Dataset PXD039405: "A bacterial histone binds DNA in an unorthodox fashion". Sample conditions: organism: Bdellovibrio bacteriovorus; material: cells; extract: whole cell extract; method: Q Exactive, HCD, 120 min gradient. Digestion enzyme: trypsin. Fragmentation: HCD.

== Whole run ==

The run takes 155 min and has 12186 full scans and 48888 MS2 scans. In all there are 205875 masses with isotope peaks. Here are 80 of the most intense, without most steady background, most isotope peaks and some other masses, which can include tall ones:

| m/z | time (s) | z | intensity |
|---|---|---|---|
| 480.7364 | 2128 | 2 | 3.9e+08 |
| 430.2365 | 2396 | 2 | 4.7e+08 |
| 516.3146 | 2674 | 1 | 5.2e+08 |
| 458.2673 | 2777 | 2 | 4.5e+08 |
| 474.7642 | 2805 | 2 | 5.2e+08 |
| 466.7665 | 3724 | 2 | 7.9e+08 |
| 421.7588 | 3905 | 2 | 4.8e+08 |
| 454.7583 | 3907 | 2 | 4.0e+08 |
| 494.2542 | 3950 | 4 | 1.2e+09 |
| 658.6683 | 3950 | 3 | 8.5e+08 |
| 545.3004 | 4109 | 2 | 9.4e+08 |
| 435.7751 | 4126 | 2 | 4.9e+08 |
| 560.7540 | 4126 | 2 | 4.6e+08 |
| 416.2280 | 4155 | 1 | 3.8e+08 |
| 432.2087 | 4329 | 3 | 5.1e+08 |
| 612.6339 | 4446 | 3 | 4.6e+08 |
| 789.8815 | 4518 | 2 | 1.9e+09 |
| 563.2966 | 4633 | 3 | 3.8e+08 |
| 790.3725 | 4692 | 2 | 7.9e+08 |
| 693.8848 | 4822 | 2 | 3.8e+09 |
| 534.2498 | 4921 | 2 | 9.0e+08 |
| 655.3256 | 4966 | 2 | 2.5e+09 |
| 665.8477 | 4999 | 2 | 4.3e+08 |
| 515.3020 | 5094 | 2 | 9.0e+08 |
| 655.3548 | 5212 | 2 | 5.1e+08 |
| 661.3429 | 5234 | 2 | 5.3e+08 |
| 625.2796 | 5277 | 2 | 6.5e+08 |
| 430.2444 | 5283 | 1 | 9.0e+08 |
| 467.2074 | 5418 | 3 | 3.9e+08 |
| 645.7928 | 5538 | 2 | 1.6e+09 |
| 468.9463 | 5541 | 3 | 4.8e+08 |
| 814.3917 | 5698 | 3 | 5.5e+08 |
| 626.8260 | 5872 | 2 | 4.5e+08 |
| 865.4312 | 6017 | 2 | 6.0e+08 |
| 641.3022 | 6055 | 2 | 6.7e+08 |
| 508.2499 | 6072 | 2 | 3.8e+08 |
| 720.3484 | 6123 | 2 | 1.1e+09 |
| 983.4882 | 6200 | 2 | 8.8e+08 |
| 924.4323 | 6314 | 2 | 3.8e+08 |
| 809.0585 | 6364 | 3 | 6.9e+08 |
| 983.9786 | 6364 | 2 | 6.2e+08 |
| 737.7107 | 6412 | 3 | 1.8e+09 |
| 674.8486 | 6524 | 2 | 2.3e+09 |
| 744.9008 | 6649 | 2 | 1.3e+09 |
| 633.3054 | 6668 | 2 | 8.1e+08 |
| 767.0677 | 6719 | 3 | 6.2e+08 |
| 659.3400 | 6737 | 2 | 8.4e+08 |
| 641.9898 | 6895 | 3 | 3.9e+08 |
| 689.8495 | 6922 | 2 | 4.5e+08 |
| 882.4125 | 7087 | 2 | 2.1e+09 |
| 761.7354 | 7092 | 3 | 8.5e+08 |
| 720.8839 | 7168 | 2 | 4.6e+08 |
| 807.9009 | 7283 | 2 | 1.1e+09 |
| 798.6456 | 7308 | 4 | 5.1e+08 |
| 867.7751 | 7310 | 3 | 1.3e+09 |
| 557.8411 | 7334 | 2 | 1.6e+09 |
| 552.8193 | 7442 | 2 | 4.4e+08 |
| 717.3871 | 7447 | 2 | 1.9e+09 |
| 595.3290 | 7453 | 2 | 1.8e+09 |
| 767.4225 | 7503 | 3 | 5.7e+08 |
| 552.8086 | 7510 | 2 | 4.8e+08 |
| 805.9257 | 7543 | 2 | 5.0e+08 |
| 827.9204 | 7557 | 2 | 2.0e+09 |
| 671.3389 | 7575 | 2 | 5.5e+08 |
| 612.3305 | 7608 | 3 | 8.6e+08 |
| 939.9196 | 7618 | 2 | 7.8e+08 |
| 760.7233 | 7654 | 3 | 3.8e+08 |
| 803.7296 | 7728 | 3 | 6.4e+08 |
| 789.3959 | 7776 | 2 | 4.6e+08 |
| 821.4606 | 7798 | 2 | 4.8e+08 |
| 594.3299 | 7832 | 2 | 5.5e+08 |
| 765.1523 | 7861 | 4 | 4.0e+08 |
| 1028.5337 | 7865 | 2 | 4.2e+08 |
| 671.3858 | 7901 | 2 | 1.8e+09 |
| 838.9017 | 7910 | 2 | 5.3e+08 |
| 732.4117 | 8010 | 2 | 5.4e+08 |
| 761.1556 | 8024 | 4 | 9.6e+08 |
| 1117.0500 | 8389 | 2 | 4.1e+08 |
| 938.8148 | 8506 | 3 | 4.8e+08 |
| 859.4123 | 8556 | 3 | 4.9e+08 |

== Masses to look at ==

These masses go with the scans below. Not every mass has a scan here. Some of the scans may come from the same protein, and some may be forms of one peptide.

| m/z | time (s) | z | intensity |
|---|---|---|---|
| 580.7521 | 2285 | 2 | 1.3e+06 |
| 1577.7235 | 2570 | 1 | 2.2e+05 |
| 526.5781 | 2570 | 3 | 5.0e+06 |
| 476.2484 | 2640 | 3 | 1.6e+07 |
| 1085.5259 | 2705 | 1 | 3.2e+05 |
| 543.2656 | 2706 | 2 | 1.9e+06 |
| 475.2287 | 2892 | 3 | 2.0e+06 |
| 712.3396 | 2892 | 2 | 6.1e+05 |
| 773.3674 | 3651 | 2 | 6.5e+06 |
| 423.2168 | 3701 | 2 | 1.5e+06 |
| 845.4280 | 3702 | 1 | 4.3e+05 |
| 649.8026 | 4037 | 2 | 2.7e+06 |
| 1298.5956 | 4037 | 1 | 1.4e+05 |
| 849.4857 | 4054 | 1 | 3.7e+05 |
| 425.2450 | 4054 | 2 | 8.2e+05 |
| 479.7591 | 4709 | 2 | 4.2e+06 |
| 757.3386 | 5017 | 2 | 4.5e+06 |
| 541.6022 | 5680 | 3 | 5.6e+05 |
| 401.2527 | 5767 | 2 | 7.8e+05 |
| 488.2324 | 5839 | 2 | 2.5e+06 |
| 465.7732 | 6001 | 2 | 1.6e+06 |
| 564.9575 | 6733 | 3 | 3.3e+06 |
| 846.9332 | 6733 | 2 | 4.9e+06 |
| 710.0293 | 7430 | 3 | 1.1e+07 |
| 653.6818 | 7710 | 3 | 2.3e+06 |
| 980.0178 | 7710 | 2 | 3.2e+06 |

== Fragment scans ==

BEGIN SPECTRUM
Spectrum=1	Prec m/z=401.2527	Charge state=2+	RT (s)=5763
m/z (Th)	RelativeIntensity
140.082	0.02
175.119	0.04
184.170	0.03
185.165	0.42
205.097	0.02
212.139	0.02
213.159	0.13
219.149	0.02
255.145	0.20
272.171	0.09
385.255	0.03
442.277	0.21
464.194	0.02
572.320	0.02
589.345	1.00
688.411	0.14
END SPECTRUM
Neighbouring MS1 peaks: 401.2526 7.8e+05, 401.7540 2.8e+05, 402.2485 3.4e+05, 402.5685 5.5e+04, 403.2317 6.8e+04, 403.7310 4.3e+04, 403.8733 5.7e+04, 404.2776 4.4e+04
Labelled peaks: y1 175.12, a2 185.17, internal-FG 205.10, b2 213.16, y2-NH3 255.15, y2 272.17, y3 385.26, y4 442.28, y5-NH3 572.32, y5 589.35, y6 688.41
Candidates, best first: {"IVFGIPR": "99%"}
Protein: Glycerol-3-phosphate dehydrogenase (glpD, Q6MR87)

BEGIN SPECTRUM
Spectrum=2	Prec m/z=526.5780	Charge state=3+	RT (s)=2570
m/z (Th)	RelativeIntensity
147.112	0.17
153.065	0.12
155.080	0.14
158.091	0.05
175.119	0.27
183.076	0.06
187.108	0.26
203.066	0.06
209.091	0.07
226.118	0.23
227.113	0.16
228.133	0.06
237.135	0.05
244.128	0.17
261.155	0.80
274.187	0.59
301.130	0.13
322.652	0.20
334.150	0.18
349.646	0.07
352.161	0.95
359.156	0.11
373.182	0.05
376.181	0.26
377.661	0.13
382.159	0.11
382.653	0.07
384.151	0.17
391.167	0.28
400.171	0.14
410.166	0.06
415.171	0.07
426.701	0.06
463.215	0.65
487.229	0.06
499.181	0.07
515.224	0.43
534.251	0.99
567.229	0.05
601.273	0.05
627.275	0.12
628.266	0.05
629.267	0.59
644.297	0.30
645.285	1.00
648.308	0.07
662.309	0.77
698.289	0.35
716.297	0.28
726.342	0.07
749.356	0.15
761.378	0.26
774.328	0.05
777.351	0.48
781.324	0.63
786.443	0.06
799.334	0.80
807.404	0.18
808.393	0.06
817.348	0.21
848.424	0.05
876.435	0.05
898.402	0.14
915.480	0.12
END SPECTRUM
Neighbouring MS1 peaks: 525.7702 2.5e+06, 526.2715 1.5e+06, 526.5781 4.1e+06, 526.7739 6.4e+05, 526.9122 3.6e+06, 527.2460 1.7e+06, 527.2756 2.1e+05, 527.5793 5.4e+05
Labelled peaks: y1 147.11, a2 187.11, internal-SD 203.07, internal-VQ 228.13, internal-VH 237.14, y2-NH3 244.13, y2 261.16, internal-HY 301.13, y6-H2O²⁺ 322.65, b3-H2O 334.15, b6-H2O²⁺ 349.65, b3 352.16, y3-NH3 359.16, y3 376.18, b7-H2O²⁺ 400.17, internal-HYN 415.17, y4 463.22, a4 487.23, b4 515.22, y5 534.25, a5 601.27, b5 629.27, y6-H2O 644.30, y6-NH3 645.29, y6 662.31, b6-H2O 698.29, b6 716.30, y7 761.38, b7-H2O 799.33, b7 817.35, b8-H2O 898.40
Candidates, best first: {"DVHYNSTVQASDNK": "99%"}
Protein: VWFA domain-containing protein (Bd0625, Q6MQ58)

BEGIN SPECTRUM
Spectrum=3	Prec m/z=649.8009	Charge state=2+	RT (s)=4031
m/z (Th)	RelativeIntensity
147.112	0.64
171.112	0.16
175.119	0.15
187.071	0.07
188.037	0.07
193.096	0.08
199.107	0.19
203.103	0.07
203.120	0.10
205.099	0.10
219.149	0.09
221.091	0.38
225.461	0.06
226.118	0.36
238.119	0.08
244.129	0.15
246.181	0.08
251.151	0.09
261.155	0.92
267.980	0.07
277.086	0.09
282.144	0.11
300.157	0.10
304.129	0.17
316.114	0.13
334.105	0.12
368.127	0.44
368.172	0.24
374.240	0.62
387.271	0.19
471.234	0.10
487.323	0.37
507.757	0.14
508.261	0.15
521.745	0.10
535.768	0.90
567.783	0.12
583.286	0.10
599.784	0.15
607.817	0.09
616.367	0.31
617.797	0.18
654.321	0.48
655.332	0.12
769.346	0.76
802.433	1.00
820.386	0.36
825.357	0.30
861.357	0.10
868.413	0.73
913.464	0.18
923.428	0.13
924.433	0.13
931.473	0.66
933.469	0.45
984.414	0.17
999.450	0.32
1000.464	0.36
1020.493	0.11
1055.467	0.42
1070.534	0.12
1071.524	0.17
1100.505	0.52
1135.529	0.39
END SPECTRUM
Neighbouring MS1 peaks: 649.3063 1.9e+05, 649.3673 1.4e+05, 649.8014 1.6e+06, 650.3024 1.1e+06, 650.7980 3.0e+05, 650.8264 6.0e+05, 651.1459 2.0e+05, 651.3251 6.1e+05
Labelled peaks: y1 147.11, a2 193.10, b2 221.09, y2-NH3 244.13, y2 261.16, b3-CH4SO 304.13, internal-EGE 316.11, internal-GM(+15.99)E 334.11, b3 368.13, y3 374.24, y4 487.32, y5 616.37, precursor-CH4SO²⁺ 617.80, y7 802.43, b8-CH4SO 861.36, y8-H2O 913.46, y8 931.47, y10-CH4SO 1071.52, y10 1135.53
Candidates, best first: {"YGM(+15.99)EGEEILNK": "99%"}
Protein: Glycerol-3-phosphate dehydrogenase (glpD, Q6MR87)

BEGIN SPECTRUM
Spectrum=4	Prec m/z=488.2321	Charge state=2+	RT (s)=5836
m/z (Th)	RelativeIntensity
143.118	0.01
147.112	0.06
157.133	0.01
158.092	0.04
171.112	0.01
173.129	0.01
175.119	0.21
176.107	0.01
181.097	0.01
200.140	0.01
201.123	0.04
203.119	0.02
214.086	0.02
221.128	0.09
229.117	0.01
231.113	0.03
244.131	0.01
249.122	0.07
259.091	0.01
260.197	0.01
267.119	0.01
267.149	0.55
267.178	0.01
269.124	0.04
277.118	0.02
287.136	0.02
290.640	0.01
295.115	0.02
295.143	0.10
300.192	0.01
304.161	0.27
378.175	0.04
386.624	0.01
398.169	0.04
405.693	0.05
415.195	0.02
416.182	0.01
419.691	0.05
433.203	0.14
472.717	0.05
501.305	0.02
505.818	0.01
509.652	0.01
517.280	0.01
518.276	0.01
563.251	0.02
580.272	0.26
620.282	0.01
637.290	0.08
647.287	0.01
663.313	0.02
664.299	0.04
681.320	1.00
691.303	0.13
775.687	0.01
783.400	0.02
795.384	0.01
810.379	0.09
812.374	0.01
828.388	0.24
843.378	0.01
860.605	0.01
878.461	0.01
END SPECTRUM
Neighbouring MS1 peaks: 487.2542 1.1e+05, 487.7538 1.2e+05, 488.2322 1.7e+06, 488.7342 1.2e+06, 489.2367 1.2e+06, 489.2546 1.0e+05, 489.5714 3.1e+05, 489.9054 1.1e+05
Labelled peaks: y1-NH3 158.09, y1 175.12, internal-FT-CO 221.13, internal-FT-H2O 231.11, internal-FT 249.12, internal-EE 259.09, a2 267.15, internal-FE 277.12, y2-NH3 287.14, y4²⁺ 290.64, b2 295.14, y2 304.16, y6-H2O²⁺ 405.69, y3-H2O 415.20, y3 433.20, y4-NH3 563.25, y4 580.27, y5-H2O 663.31, y5-NH3 664.30, y5 681.32, y6-H2O 810.38, y6 828.39
Candidates, best first: {"FFTFEER": "99%"}
Protein: Glycerol-3-phosphate dehydrogenase (glpD, Q6MR87)

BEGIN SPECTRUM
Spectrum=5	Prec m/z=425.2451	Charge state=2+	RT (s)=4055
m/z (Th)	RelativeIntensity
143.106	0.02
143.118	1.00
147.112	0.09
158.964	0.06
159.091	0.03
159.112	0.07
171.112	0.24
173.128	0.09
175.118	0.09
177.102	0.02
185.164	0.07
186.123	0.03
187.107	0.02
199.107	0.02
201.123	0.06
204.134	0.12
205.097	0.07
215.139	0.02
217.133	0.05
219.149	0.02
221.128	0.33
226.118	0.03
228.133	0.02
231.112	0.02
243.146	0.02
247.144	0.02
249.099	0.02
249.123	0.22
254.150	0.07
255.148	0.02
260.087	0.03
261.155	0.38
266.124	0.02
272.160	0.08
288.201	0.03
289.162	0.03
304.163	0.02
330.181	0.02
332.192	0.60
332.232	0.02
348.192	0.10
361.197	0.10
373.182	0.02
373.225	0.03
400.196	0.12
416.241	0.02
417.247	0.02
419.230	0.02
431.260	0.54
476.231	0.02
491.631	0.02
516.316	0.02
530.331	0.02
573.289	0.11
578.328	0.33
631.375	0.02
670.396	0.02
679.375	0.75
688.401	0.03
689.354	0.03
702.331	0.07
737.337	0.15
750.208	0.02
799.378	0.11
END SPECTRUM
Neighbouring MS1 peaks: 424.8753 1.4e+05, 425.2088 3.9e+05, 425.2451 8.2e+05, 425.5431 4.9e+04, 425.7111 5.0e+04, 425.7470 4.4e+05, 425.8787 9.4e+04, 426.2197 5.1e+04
Labelled peaks: a2 143.12, y1 147.11, b2 171.11, y2-H2O 186.12, y2-NH3 187.11, y2 204.13, internal-IT 215.14, internal-FV-CO 219.15, internal-TF-CO 221.13, internal-VAG 228.13, internal-TF-H2O 231.11, y3-H2O 243.15, internal-FV 247.14, internal-TF 249.12, b3-H2O 254.15, y3 261.16, b3 272.16, internal-TFV-H2O 330.18, y4 332.19, internal-TFV 348.19, precursor-H2O²⁺ 416.24, b4 419.23, y5 431.26, y6 578.33, y7 679.38
Candidates, best first: {"GITFVAGGK": "99%"}
Protein: Glycerol-3-phosphate dehydrogenase (glpD, Q6MR87)

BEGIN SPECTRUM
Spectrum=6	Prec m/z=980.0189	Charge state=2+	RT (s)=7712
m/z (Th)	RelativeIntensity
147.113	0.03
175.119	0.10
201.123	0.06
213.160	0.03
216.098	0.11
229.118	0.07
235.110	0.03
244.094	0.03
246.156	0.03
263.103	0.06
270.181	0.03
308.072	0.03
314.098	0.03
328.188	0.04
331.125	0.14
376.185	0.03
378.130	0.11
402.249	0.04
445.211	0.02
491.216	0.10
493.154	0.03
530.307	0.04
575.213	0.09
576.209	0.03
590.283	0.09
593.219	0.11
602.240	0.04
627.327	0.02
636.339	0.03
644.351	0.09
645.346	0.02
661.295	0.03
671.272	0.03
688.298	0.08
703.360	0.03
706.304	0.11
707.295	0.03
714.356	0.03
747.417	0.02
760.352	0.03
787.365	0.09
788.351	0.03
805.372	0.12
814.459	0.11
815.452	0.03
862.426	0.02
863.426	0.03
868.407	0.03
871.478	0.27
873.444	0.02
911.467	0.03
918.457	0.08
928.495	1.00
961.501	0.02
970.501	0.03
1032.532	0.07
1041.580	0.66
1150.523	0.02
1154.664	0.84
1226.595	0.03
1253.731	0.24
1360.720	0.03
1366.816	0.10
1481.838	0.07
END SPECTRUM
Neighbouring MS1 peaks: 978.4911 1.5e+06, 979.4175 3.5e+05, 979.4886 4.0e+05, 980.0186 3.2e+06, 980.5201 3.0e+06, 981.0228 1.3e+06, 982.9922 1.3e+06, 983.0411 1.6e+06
Labelled peaks: y1 175.12, internal-DL-CO 201.12, internal-LV 213.16, b2 216.10, internal-DL 229.12, internal-DF-CO 235.11, internal-QD 244.09, y2 246.16, internal-DF 263.10, b3-NH3 314.10, internal-DLV 328.19, b3 331.13, internal-FDL 376.19, internal-DFD 378.13, y4 402.25, internal-DFDL 491.22, y6 530.31, b5-H2O 575.21, b5 593.22, y7-NH3 627.33, y7 644.35, b6-H2O 688.30, b6 706.30, b7-H2O 787.37, b7-NH3 788.35, b7 805.37, y9 814.46, y10 871.48, y11-NH3 911.47, b8 918.46, y11 928.50, y12 1041.58, y13 1154.66, y14 1253.73, y15 1366.82, y16 1481.84
Candidates, best first: {"SQDFDLVIIGGGINGAGVAR": "99%"}
Protein: Glycerol-3-phosphate dehydrogenase (glpD, Q6MR87)

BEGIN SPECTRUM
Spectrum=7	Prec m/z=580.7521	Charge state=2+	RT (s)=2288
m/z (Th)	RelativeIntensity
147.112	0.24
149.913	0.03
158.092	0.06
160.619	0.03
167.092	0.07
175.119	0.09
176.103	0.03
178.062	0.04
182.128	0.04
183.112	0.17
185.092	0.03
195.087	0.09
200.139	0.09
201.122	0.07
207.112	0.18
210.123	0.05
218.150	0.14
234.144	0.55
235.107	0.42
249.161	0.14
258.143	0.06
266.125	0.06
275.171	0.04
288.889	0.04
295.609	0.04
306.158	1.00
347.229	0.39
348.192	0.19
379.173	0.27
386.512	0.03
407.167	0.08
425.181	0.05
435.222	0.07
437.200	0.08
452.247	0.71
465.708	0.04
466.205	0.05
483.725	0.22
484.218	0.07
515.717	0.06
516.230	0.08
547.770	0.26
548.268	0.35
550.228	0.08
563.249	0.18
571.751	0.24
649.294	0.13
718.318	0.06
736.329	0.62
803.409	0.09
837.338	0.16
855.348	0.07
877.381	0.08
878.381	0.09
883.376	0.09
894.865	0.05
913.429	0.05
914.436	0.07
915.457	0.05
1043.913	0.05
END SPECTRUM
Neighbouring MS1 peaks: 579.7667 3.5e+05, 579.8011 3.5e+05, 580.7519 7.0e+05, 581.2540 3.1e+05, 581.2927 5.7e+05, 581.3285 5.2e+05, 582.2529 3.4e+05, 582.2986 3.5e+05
Labelled peaks: y1-NH3 158.09, y1 175.12, y2 306.16, b4-H2O 407.17, b4 425.18, y7²⁺ 437.20, y8²⁺ 465.71, y8²⁺ 13C 466.21, y9²⁺ 516.23, y4 550.23, precursor-H2O²⁺ 571.75, y5 649.29, y6-H2O 718.32, y6 736.33, b8-H2O 837.34, b8 855.35
Candidates, best first: {"ETGHSVEDMR": "99%"}
Protein: Glycerol-3-phosphate dehydrogenase (glpD, Q6MR87)

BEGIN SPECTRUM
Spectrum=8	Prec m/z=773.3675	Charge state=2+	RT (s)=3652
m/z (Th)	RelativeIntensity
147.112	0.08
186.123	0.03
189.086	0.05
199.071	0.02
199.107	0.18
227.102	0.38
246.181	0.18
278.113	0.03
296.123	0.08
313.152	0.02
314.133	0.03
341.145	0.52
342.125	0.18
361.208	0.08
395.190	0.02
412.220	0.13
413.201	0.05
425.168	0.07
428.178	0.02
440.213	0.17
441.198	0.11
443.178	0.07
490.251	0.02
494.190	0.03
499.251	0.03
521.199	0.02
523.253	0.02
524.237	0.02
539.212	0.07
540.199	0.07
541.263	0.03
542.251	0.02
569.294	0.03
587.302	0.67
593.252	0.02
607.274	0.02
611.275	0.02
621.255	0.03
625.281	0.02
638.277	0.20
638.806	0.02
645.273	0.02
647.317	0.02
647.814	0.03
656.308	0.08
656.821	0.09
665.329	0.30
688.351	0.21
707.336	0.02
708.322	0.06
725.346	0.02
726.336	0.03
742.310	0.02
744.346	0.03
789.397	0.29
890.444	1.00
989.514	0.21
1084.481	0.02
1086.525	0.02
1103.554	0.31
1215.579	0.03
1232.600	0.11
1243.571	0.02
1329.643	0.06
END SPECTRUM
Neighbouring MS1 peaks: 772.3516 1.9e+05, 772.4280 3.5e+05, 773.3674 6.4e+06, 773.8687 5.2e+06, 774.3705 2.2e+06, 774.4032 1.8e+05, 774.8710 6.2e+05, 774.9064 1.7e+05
Labelled peaks: y1 147.11, a2 189.09, b2-H2O 199.07, internal-TP 199.11, internal-PE 227.10, y2 246.18, b3-H2O 296.12, b3 314.13, internal-PEN 341.15, y3 361.21, b4-H2O 425.17, internal-SPEN 428.18, internal-PENV 440.21, internal-PEDV 441.20, b4 443.18, y4 490.25, b5-H2O 539.21, b5-NH3 540.20, internal-PENVT 541.26, y5-H2O 569.29, y5 587.30, b6-H2O 638.28, y12-NH3²⁺ 656.82, y12²⁺ 665.33, y6 688.35, y7 789.40, y8 890.44, y9 989.51, y10-NH3 1086.53, y10 1103.55, y11-NH3 1215.58, y11 1232.60, y12 1329.64
Candidates, best first: {"ESPENVTTTPEDVK": "99%"}
Protein: Glycerol-3-phosphate dehydrogenase (glpD, Q6MR87)

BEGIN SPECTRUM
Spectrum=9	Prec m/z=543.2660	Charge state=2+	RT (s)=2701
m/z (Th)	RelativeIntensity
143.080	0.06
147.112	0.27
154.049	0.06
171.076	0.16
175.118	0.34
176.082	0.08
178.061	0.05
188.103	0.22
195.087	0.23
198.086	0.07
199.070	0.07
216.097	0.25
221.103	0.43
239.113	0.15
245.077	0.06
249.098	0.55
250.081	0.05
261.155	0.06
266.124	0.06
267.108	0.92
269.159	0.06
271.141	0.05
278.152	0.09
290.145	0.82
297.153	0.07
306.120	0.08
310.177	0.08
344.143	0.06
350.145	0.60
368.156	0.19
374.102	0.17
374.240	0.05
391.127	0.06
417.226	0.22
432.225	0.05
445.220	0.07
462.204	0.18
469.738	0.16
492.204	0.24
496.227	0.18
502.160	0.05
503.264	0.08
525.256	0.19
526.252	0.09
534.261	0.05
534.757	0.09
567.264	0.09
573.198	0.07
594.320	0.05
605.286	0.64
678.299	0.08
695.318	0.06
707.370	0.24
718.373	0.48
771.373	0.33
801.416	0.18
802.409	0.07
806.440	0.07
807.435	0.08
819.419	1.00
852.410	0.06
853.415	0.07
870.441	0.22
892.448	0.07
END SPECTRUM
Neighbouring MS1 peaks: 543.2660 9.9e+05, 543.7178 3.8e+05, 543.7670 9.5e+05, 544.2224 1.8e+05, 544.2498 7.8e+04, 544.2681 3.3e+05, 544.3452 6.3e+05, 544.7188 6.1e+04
Labelled peaks: y1 175.12, a2 239.11, b2-H2O 249.10, b2 267.11, y2 290.15, b3-H2O 350.15, b3 368.16, y8-H2O²⁺ 469.74, y4 492.20, precursor-H2O²⁺ 534.26, b5 594.32, y5 605.29, y6 718.37, y7 819.42
Candidates, best first: {"EHTILSDDR": "99%"}
Protein: Glycerol-3-phosphate dehydrogenase (glpD, Q6MR87)

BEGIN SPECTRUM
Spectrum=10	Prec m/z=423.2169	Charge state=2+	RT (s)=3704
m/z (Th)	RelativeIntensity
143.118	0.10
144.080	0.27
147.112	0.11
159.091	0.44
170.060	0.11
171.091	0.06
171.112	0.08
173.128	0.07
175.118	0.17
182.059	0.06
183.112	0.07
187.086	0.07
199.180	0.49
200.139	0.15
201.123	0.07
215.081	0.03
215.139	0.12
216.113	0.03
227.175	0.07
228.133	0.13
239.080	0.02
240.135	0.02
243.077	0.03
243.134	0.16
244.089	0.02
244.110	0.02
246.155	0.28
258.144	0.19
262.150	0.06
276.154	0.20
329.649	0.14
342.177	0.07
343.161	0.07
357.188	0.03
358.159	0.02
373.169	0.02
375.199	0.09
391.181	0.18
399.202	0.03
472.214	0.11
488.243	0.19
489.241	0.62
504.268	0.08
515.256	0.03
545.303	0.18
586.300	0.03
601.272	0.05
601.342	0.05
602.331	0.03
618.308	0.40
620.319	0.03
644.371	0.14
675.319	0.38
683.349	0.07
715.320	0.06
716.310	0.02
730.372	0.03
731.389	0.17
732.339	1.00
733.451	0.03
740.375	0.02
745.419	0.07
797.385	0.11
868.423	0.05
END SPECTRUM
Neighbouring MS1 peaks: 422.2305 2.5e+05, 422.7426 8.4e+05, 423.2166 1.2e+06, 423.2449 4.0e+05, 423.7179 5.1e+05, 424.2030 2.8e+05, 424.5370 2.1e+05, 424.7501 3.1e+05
Labelled peaks: a2 143.12, imm. W 159.09, b2 171.11, y1 175.12, y2 246.16, y5-NH3²⁺ 329.65, b3 357.19, y6-NH3²⁺ 358.16, y3 375.20, y4-NH3 472.21, y4 489.24, y5 675.32, y6-NH3 715.32, y6 732.34
Candidates, best first: {"LGWNEAR": "99%"}
Protein: Glycerol-3-phosphate dehydrogenase (glpD, Q6MR87)

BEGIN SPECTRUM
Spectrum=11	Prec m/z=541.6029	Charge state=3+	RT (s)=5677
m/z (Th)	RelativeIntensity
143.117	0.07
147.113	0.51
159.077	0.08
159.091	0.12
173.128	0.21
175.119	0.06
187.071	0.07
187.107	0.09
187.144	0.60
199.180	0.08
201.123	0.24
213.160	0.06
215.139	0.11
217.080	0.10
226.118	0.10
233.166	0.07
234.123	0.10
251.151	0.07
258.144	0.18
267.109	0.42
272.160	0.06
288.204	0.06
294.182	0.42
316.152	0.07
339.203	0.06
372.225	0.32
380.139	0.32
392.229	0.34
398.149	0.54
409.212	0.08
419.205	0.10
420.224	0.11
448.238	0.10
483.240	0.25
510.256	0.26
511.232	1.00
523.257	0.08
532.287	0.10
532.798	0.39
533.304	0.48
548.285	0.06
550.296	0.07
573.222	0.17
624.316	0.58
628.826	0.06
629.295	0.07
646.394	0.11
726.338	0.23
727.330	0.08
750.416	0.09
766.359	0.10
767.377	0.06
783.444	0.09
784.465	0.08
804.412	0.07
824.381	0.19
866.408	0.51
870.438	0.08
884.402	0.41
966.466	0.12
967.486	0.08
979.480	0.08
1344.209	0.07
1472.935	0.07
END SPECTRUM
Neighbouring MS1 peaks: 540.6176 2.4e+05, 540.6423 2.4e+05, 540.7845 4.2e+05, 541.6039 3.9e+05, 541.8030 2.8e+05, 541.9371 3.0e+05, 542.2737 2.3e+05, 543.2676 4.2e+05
Labelled peaks: y1 147.11, internal-GT 159.08, internal-TD 217.08, b2 267.11, internal-IGT 272.16, y2 294.18, b3-H2O 380.14, b3 398.15, y3 409.21, b8²⁺ 448.24, a4 483.24, y4 510.26, b4 511.23, b5 624.32, y8 884.40, y9-H2O 979.48
Candidates, best first: {"HEMIIIGTTDTDFK isolated at M+2": "99%"}
Protein: Glycerol-3-phosphate dehydrogenase (glpD, Q6MR87)

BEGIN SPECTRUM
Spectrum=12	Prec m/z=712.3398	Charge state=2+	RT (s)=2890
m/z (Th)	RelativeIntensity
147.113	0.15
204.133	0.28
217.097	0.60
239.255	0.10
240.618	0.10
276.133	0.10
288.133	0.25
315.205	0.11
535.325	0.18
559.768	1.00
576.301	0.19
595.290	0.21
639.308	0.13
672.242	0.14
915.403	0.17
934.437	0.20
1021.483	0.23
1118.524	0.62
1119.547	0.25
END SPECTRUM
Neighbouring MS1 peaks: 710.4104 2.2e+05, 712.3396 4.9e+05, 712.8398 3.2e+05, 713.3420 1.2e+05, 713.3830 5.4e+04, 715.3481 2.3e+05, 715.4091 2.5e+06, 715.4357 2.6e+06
Labelled peaks: y1 147.11, y2 204.13, b2-H2O 217.10, b3-H2O 288.13, y11²⁺ 559.77, y6 576.30, y12²⁺ 595.29, y9 934.44, y10 1021.48, y11 1118.52
Candidates, best first: {"FSAPSKDDVGTDGK": "99%"}
Protein: VWFA domain-containing protein (Bd0625, Q6MQ58)

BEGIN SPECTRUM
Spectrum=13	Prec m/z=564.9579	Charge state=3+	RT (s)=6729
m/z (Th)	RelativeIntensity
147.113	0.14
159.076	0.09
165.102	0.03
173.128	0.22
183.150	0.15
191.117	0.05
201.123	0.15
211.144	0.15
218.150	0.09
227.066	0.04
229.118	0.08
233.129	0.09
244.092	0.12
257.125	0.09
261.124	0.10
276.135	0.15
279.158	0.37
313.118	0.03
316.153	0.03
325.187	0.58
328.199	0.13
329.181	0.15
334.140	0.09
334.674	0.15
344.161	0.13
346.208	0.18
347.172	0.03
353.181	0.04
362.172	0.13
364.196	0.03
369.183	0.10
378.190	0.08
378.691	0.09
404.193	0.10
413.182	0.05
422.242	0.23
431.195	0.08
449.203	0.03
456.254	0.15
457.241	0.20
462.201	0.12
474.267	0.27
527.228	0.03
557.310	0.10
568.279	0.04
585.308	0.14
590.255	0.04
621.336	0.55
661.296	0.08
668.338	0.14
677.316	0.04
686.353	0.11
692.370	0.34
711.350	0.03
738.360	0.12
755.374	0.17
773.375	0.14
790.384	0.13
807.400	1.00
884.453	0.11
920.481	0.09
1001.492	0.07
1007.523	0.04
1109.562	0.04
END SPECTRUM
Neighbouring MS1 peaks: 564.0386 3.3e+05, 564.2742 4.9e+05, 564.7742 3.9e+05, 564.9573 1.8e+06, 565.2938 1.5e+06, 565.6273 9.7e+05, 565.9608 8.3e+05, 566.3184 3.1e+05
Labelled peaks: y1 147.11, a2 183.15, y2-NH3 201.12, b2 211.14, y2 218.15, internal-ID 229.12, internal-PY-CO 233.13, internal-QQ 257.13, internal-PY 261.12, internal-FQ 276.14, internal-SID 316.15, b3 325.19, y3-H2O 328.20, y3-NH3 329.18, internal-DAF 334.14, internal-PYT-H2O 344.16, y3 346.21, internal-AFQ 347.17, internal-PYT 362.17, internal-FQQ 404.19, b4 422.24, internal-PYTS 449.20, y4-H2O 456.25, y4-NH3 457.24, internal-DAFQ 462.20, y4 474.27, a5 557.31, b5-NH3 568.28, b5 585.31, y5 621.34, b6-H2O 668.34, internal-PYTSID 677.32, b6 686.35, y6 692.37, b7-H2O 755.37, b7 773.38, y7 807.40, y8 920.48, b9 1001.49, y9 1007.52
Candidates, best first: {"PLNPYTSIDAFQQAK": "99%"}
Protein: Glycerol-3-phosphate dehydrogenase (glpD, Q6MR87)

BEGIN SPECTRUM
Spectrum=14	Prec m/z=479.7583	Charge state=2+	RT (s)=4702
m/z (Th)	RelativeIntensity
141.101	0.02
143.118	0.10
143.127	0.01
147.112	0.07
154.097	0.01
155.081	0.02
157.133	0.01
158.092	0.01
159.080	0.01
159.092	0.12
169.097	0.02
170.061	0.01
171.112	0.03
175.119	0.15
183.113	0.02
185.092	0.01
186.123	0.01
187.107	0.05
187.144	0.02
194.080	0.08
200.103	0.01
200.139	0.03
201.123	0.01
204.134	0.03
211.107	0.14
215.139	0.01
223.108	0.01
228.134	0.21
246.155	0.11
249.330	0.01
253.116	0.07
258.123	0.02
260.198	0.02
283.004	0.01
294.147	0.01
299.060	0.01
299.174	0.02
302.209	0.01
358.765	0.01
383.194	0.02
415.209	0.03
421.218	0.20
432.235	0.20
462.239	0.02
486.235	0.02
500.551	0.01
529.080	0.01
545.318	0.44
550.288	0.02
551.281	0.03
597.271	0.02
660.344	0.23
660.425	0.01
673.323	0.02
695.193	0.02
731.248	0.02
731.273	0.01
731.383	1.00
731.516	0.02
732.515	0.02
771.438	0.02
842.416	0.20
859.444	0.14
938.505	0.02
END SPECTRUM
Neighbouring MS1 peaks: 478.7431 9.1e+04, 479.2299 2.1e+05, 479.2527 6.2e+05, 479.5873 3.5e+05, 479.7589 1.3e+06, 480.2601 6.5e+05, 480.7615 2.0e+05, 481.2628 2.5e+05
Labelled peaks: y1-NH3 158.09, imm. W 159.09, y1 175.12, internal-QA 200.10, a2 200.14, b2-NH3 211.11, b2 228.13, y2 246.16, internal-WA 258.12, b3 299.17, y3-NH3 415.21, y7-H2O²⁺ 421.22, y3 432.24, internal-ADLW 486.24, y4 545.32, y5 660.34, y6 731.38, y7-NH3 842.42, y7 859.44
Candidates, best first: {"VQADLWAR": "99%"}
Protein: Glycerol-3-phosphate dehydrogenase (glpD, Q6MR87)

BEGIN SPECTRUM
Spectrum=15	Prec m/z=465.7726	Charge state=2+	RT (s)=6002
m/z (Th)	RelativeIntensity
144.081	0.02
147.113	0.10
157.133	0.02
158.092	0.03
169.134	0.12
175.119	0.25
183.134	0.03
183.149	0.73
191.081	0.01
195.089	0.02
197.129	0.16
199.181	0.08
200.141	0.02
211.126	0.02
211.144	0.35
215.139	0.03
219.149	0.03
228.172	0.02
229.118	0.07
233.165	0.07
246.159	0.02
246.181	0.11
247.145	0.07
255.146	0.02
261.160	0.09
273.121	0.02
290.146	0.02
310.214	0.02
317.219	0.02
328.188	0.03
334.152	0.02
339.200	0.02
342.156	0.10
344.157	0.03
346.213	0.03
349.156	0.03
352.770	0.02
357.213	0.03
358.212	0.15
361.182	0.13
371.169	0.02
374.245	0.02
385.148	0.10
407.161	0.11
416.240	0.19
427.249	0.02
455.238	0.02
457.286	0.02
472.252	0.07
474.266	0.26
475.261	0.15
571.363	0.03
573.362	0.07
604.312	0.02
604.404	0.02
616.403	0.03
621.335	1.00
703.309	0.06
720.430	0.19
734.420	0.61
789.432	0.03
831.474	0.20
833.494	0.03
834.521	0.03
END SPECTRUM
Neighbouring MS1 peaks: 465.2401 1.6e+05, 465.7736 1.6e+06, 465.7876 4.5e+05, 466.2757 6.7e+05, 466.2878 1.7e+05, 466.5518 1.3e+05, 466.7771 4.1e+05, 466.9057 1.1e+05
Labelled peaks: y1-NH3 158.09, a2 169.13, y1 175.12, internal-PL-CO 183.15, b2 197.13, internal-PL 211.14, internal-LF-CO 233.17, internal-LF 261.16, y2-NH3 273.12, y2 290.15, b3 310.21, y3-NH3 344.16, internal-PLF 358.21, y3 361.18, internal-LFL 374.25, y7²⁺ 416.24, b4 457.29, y4 474.27, y5-NH3 604.31, y5 621.34, y6 734.42, y7 831.47
Candidates, best first: {"VPLFLADR": "99%"}
Protein: Glycerol-3-phosphate dehydrogenase (glpD, Q6MR87)

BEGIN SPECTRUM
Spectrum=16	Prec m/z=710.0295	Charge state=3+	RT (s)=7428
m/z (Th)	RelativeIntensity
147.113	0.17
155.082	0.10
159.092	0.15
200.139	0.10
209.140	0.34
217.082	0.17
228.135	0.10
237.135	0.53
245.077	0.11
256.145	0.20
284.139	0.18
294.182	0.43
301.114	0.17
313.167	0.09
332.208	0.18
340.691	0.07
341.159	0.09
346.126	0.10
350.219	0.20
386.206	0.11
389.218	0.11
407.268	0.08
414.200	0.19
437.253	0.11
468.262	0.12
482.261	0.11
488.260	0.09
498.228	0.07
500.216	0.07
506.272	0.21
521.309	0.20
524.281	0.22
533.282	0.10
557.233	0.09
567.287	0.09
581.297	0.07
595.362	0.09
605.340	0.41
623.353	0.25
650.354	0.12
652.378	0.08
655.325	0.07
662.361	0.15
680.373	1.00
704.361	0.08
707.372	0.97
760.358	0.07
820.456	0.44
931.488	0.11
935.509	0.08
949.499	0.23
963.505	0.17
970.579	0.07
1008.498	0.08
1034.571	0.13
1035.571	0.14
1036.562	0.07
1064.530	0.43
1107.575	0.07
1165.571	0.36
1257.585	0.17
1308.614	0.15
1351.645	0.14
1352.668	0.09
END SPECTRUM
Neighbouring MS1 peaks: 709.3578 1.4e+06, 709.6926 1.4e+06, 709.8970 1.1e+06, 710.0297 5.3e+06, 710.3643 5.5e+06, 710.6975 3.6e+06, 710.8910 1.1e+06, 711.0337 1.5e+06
Labelled peaks: y1 147.11, internal-GP 155.08, imm. W 159.09, internal-NI-CO 200.14, a2 209.14, internal-TD 217.08, internal-NI 228.14, b2 237.14, internal-DE 245.08, internal-PW-CO 256.15, internal-PW 284.14, y2 294.18, internal-GEN 301.11, b3-H2O 332.21, b7²⁺ 340.69, internal-GPW 341.16, internal-TDE 346.13, b3 350.22, b8²⁺ 389.22, y3 407.27, internal-LGEN 414.20, b4 437.25, b9²⁺ 482.26, internal-PWTD 500.22, b5-H2O 506.27, y4 521.31, b5 524.28, b11-H2O²⁺ 581.30, b6-H2O 605.34, b6 623.35, y5 650.35, a7 652.38, b7-H2O 662.36, b7 680.37, precursor-NH3³⁺ 704.36, y6 707.37, y7 820.46, y8-H2O 931.49, a9 935.51, y8 949.50, b9 963.51, y9 1064.53, y10 1165.57, b12 1308.61, y11 1351.65
Candidates, best first: {"HVISSVGPWTDELGENIFK": "99%"}
Protein: Glycerol-3-phosphate dehydrogenase (glpD, Q6MR87)

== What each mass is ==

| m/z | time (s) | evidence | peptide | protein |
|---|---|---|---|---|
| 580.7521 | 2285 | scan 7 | ETGHSVEDMR | glpD |
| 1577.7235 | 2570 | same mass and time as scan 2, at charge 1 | DVHYNSTVQASDNK | VWFA domain-containing protein (Q6MQ58) |
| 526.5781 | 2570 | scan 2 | DVHYNSTVQASDNK | VWFA domain-containing protein (Q6MQ58) |
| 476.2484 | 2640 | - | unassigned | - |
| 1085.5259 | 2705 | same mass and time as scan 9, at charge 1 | EHTILSDDR | glpD |
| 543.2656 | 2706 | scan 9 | EHTILSDDR | glpD |
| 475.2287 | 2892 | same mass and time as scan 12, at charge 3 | FSAPSKDDVGTDGK | VWFA domain-containing protein (Q6MQ58) |
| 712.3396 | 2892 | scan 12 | FSAPSKDDVGTDGK | VWFA domain-containing protein (Q6MQ58) |
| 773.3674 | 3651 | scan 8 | ESPENVTTTPEDVK | glpD |
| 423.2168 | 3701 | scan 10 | LGWNEAR | glpD |
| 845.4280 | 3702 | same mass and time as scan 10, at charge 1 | LGWNEAR | glpD |
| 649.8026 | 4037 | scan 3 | YGM(+15.99)EGEEILNK | glpD |
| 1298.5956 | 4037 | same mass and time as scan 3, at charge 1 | YGM(+15.99)EGEEILNK | glpD |
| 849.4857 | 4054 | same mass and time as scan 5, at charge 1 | GITFVAGGK | glpD |
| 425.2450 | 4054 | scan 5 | GITFVAGGK | glpD |
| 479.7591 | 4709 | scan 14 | VQADLWAR | glpD |
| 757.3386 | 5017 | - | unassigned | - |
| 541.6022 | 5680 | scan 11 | HEMIIIGTTDTDFK isolated at M+2 | glpD |
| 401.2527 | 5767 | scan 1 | IVFGIPR | glpD |
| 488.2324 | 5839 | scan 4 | FFTFEER | glpD |
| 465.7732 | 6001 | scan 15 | VPLFLADR | glpD |
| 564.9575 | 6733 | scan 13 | PLNPYTSIDAFQQAK | glpD |
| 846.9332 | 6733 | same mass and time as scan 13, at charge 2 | PLNPYTSIDAFQQAK | glpD |
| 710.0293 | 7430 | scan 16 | HVISSVGPWTDELGENIFK | glpD |
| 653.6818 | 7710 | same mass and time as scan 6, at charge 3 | SQDFDLVIIGGGINGAGVAR | glpD |
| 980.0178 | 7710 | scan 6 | SQDFDLVIIGGGINGAGVAR | glpD |

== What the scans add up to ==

- Scans 1, 3, 4, 5, 6, 7, 8, 9, 10, 11, 13, 14, 15 and 16: 14 peptides of Glycerol-3-phosphate dehydrogenase (glpD, Q6MR87). These scans cover residues 18-37, 226-244, 281-315, 359-376, 394-400, 411-443, 449-459, 491-498 and 516-522 of its 544 residues.
- Scans 2 and 12: 2 peptides of VWFA domain-containing protein (Bd0625, Q6MQ58). These scans cover residues 45-58 and 72-85 of its 423 residues.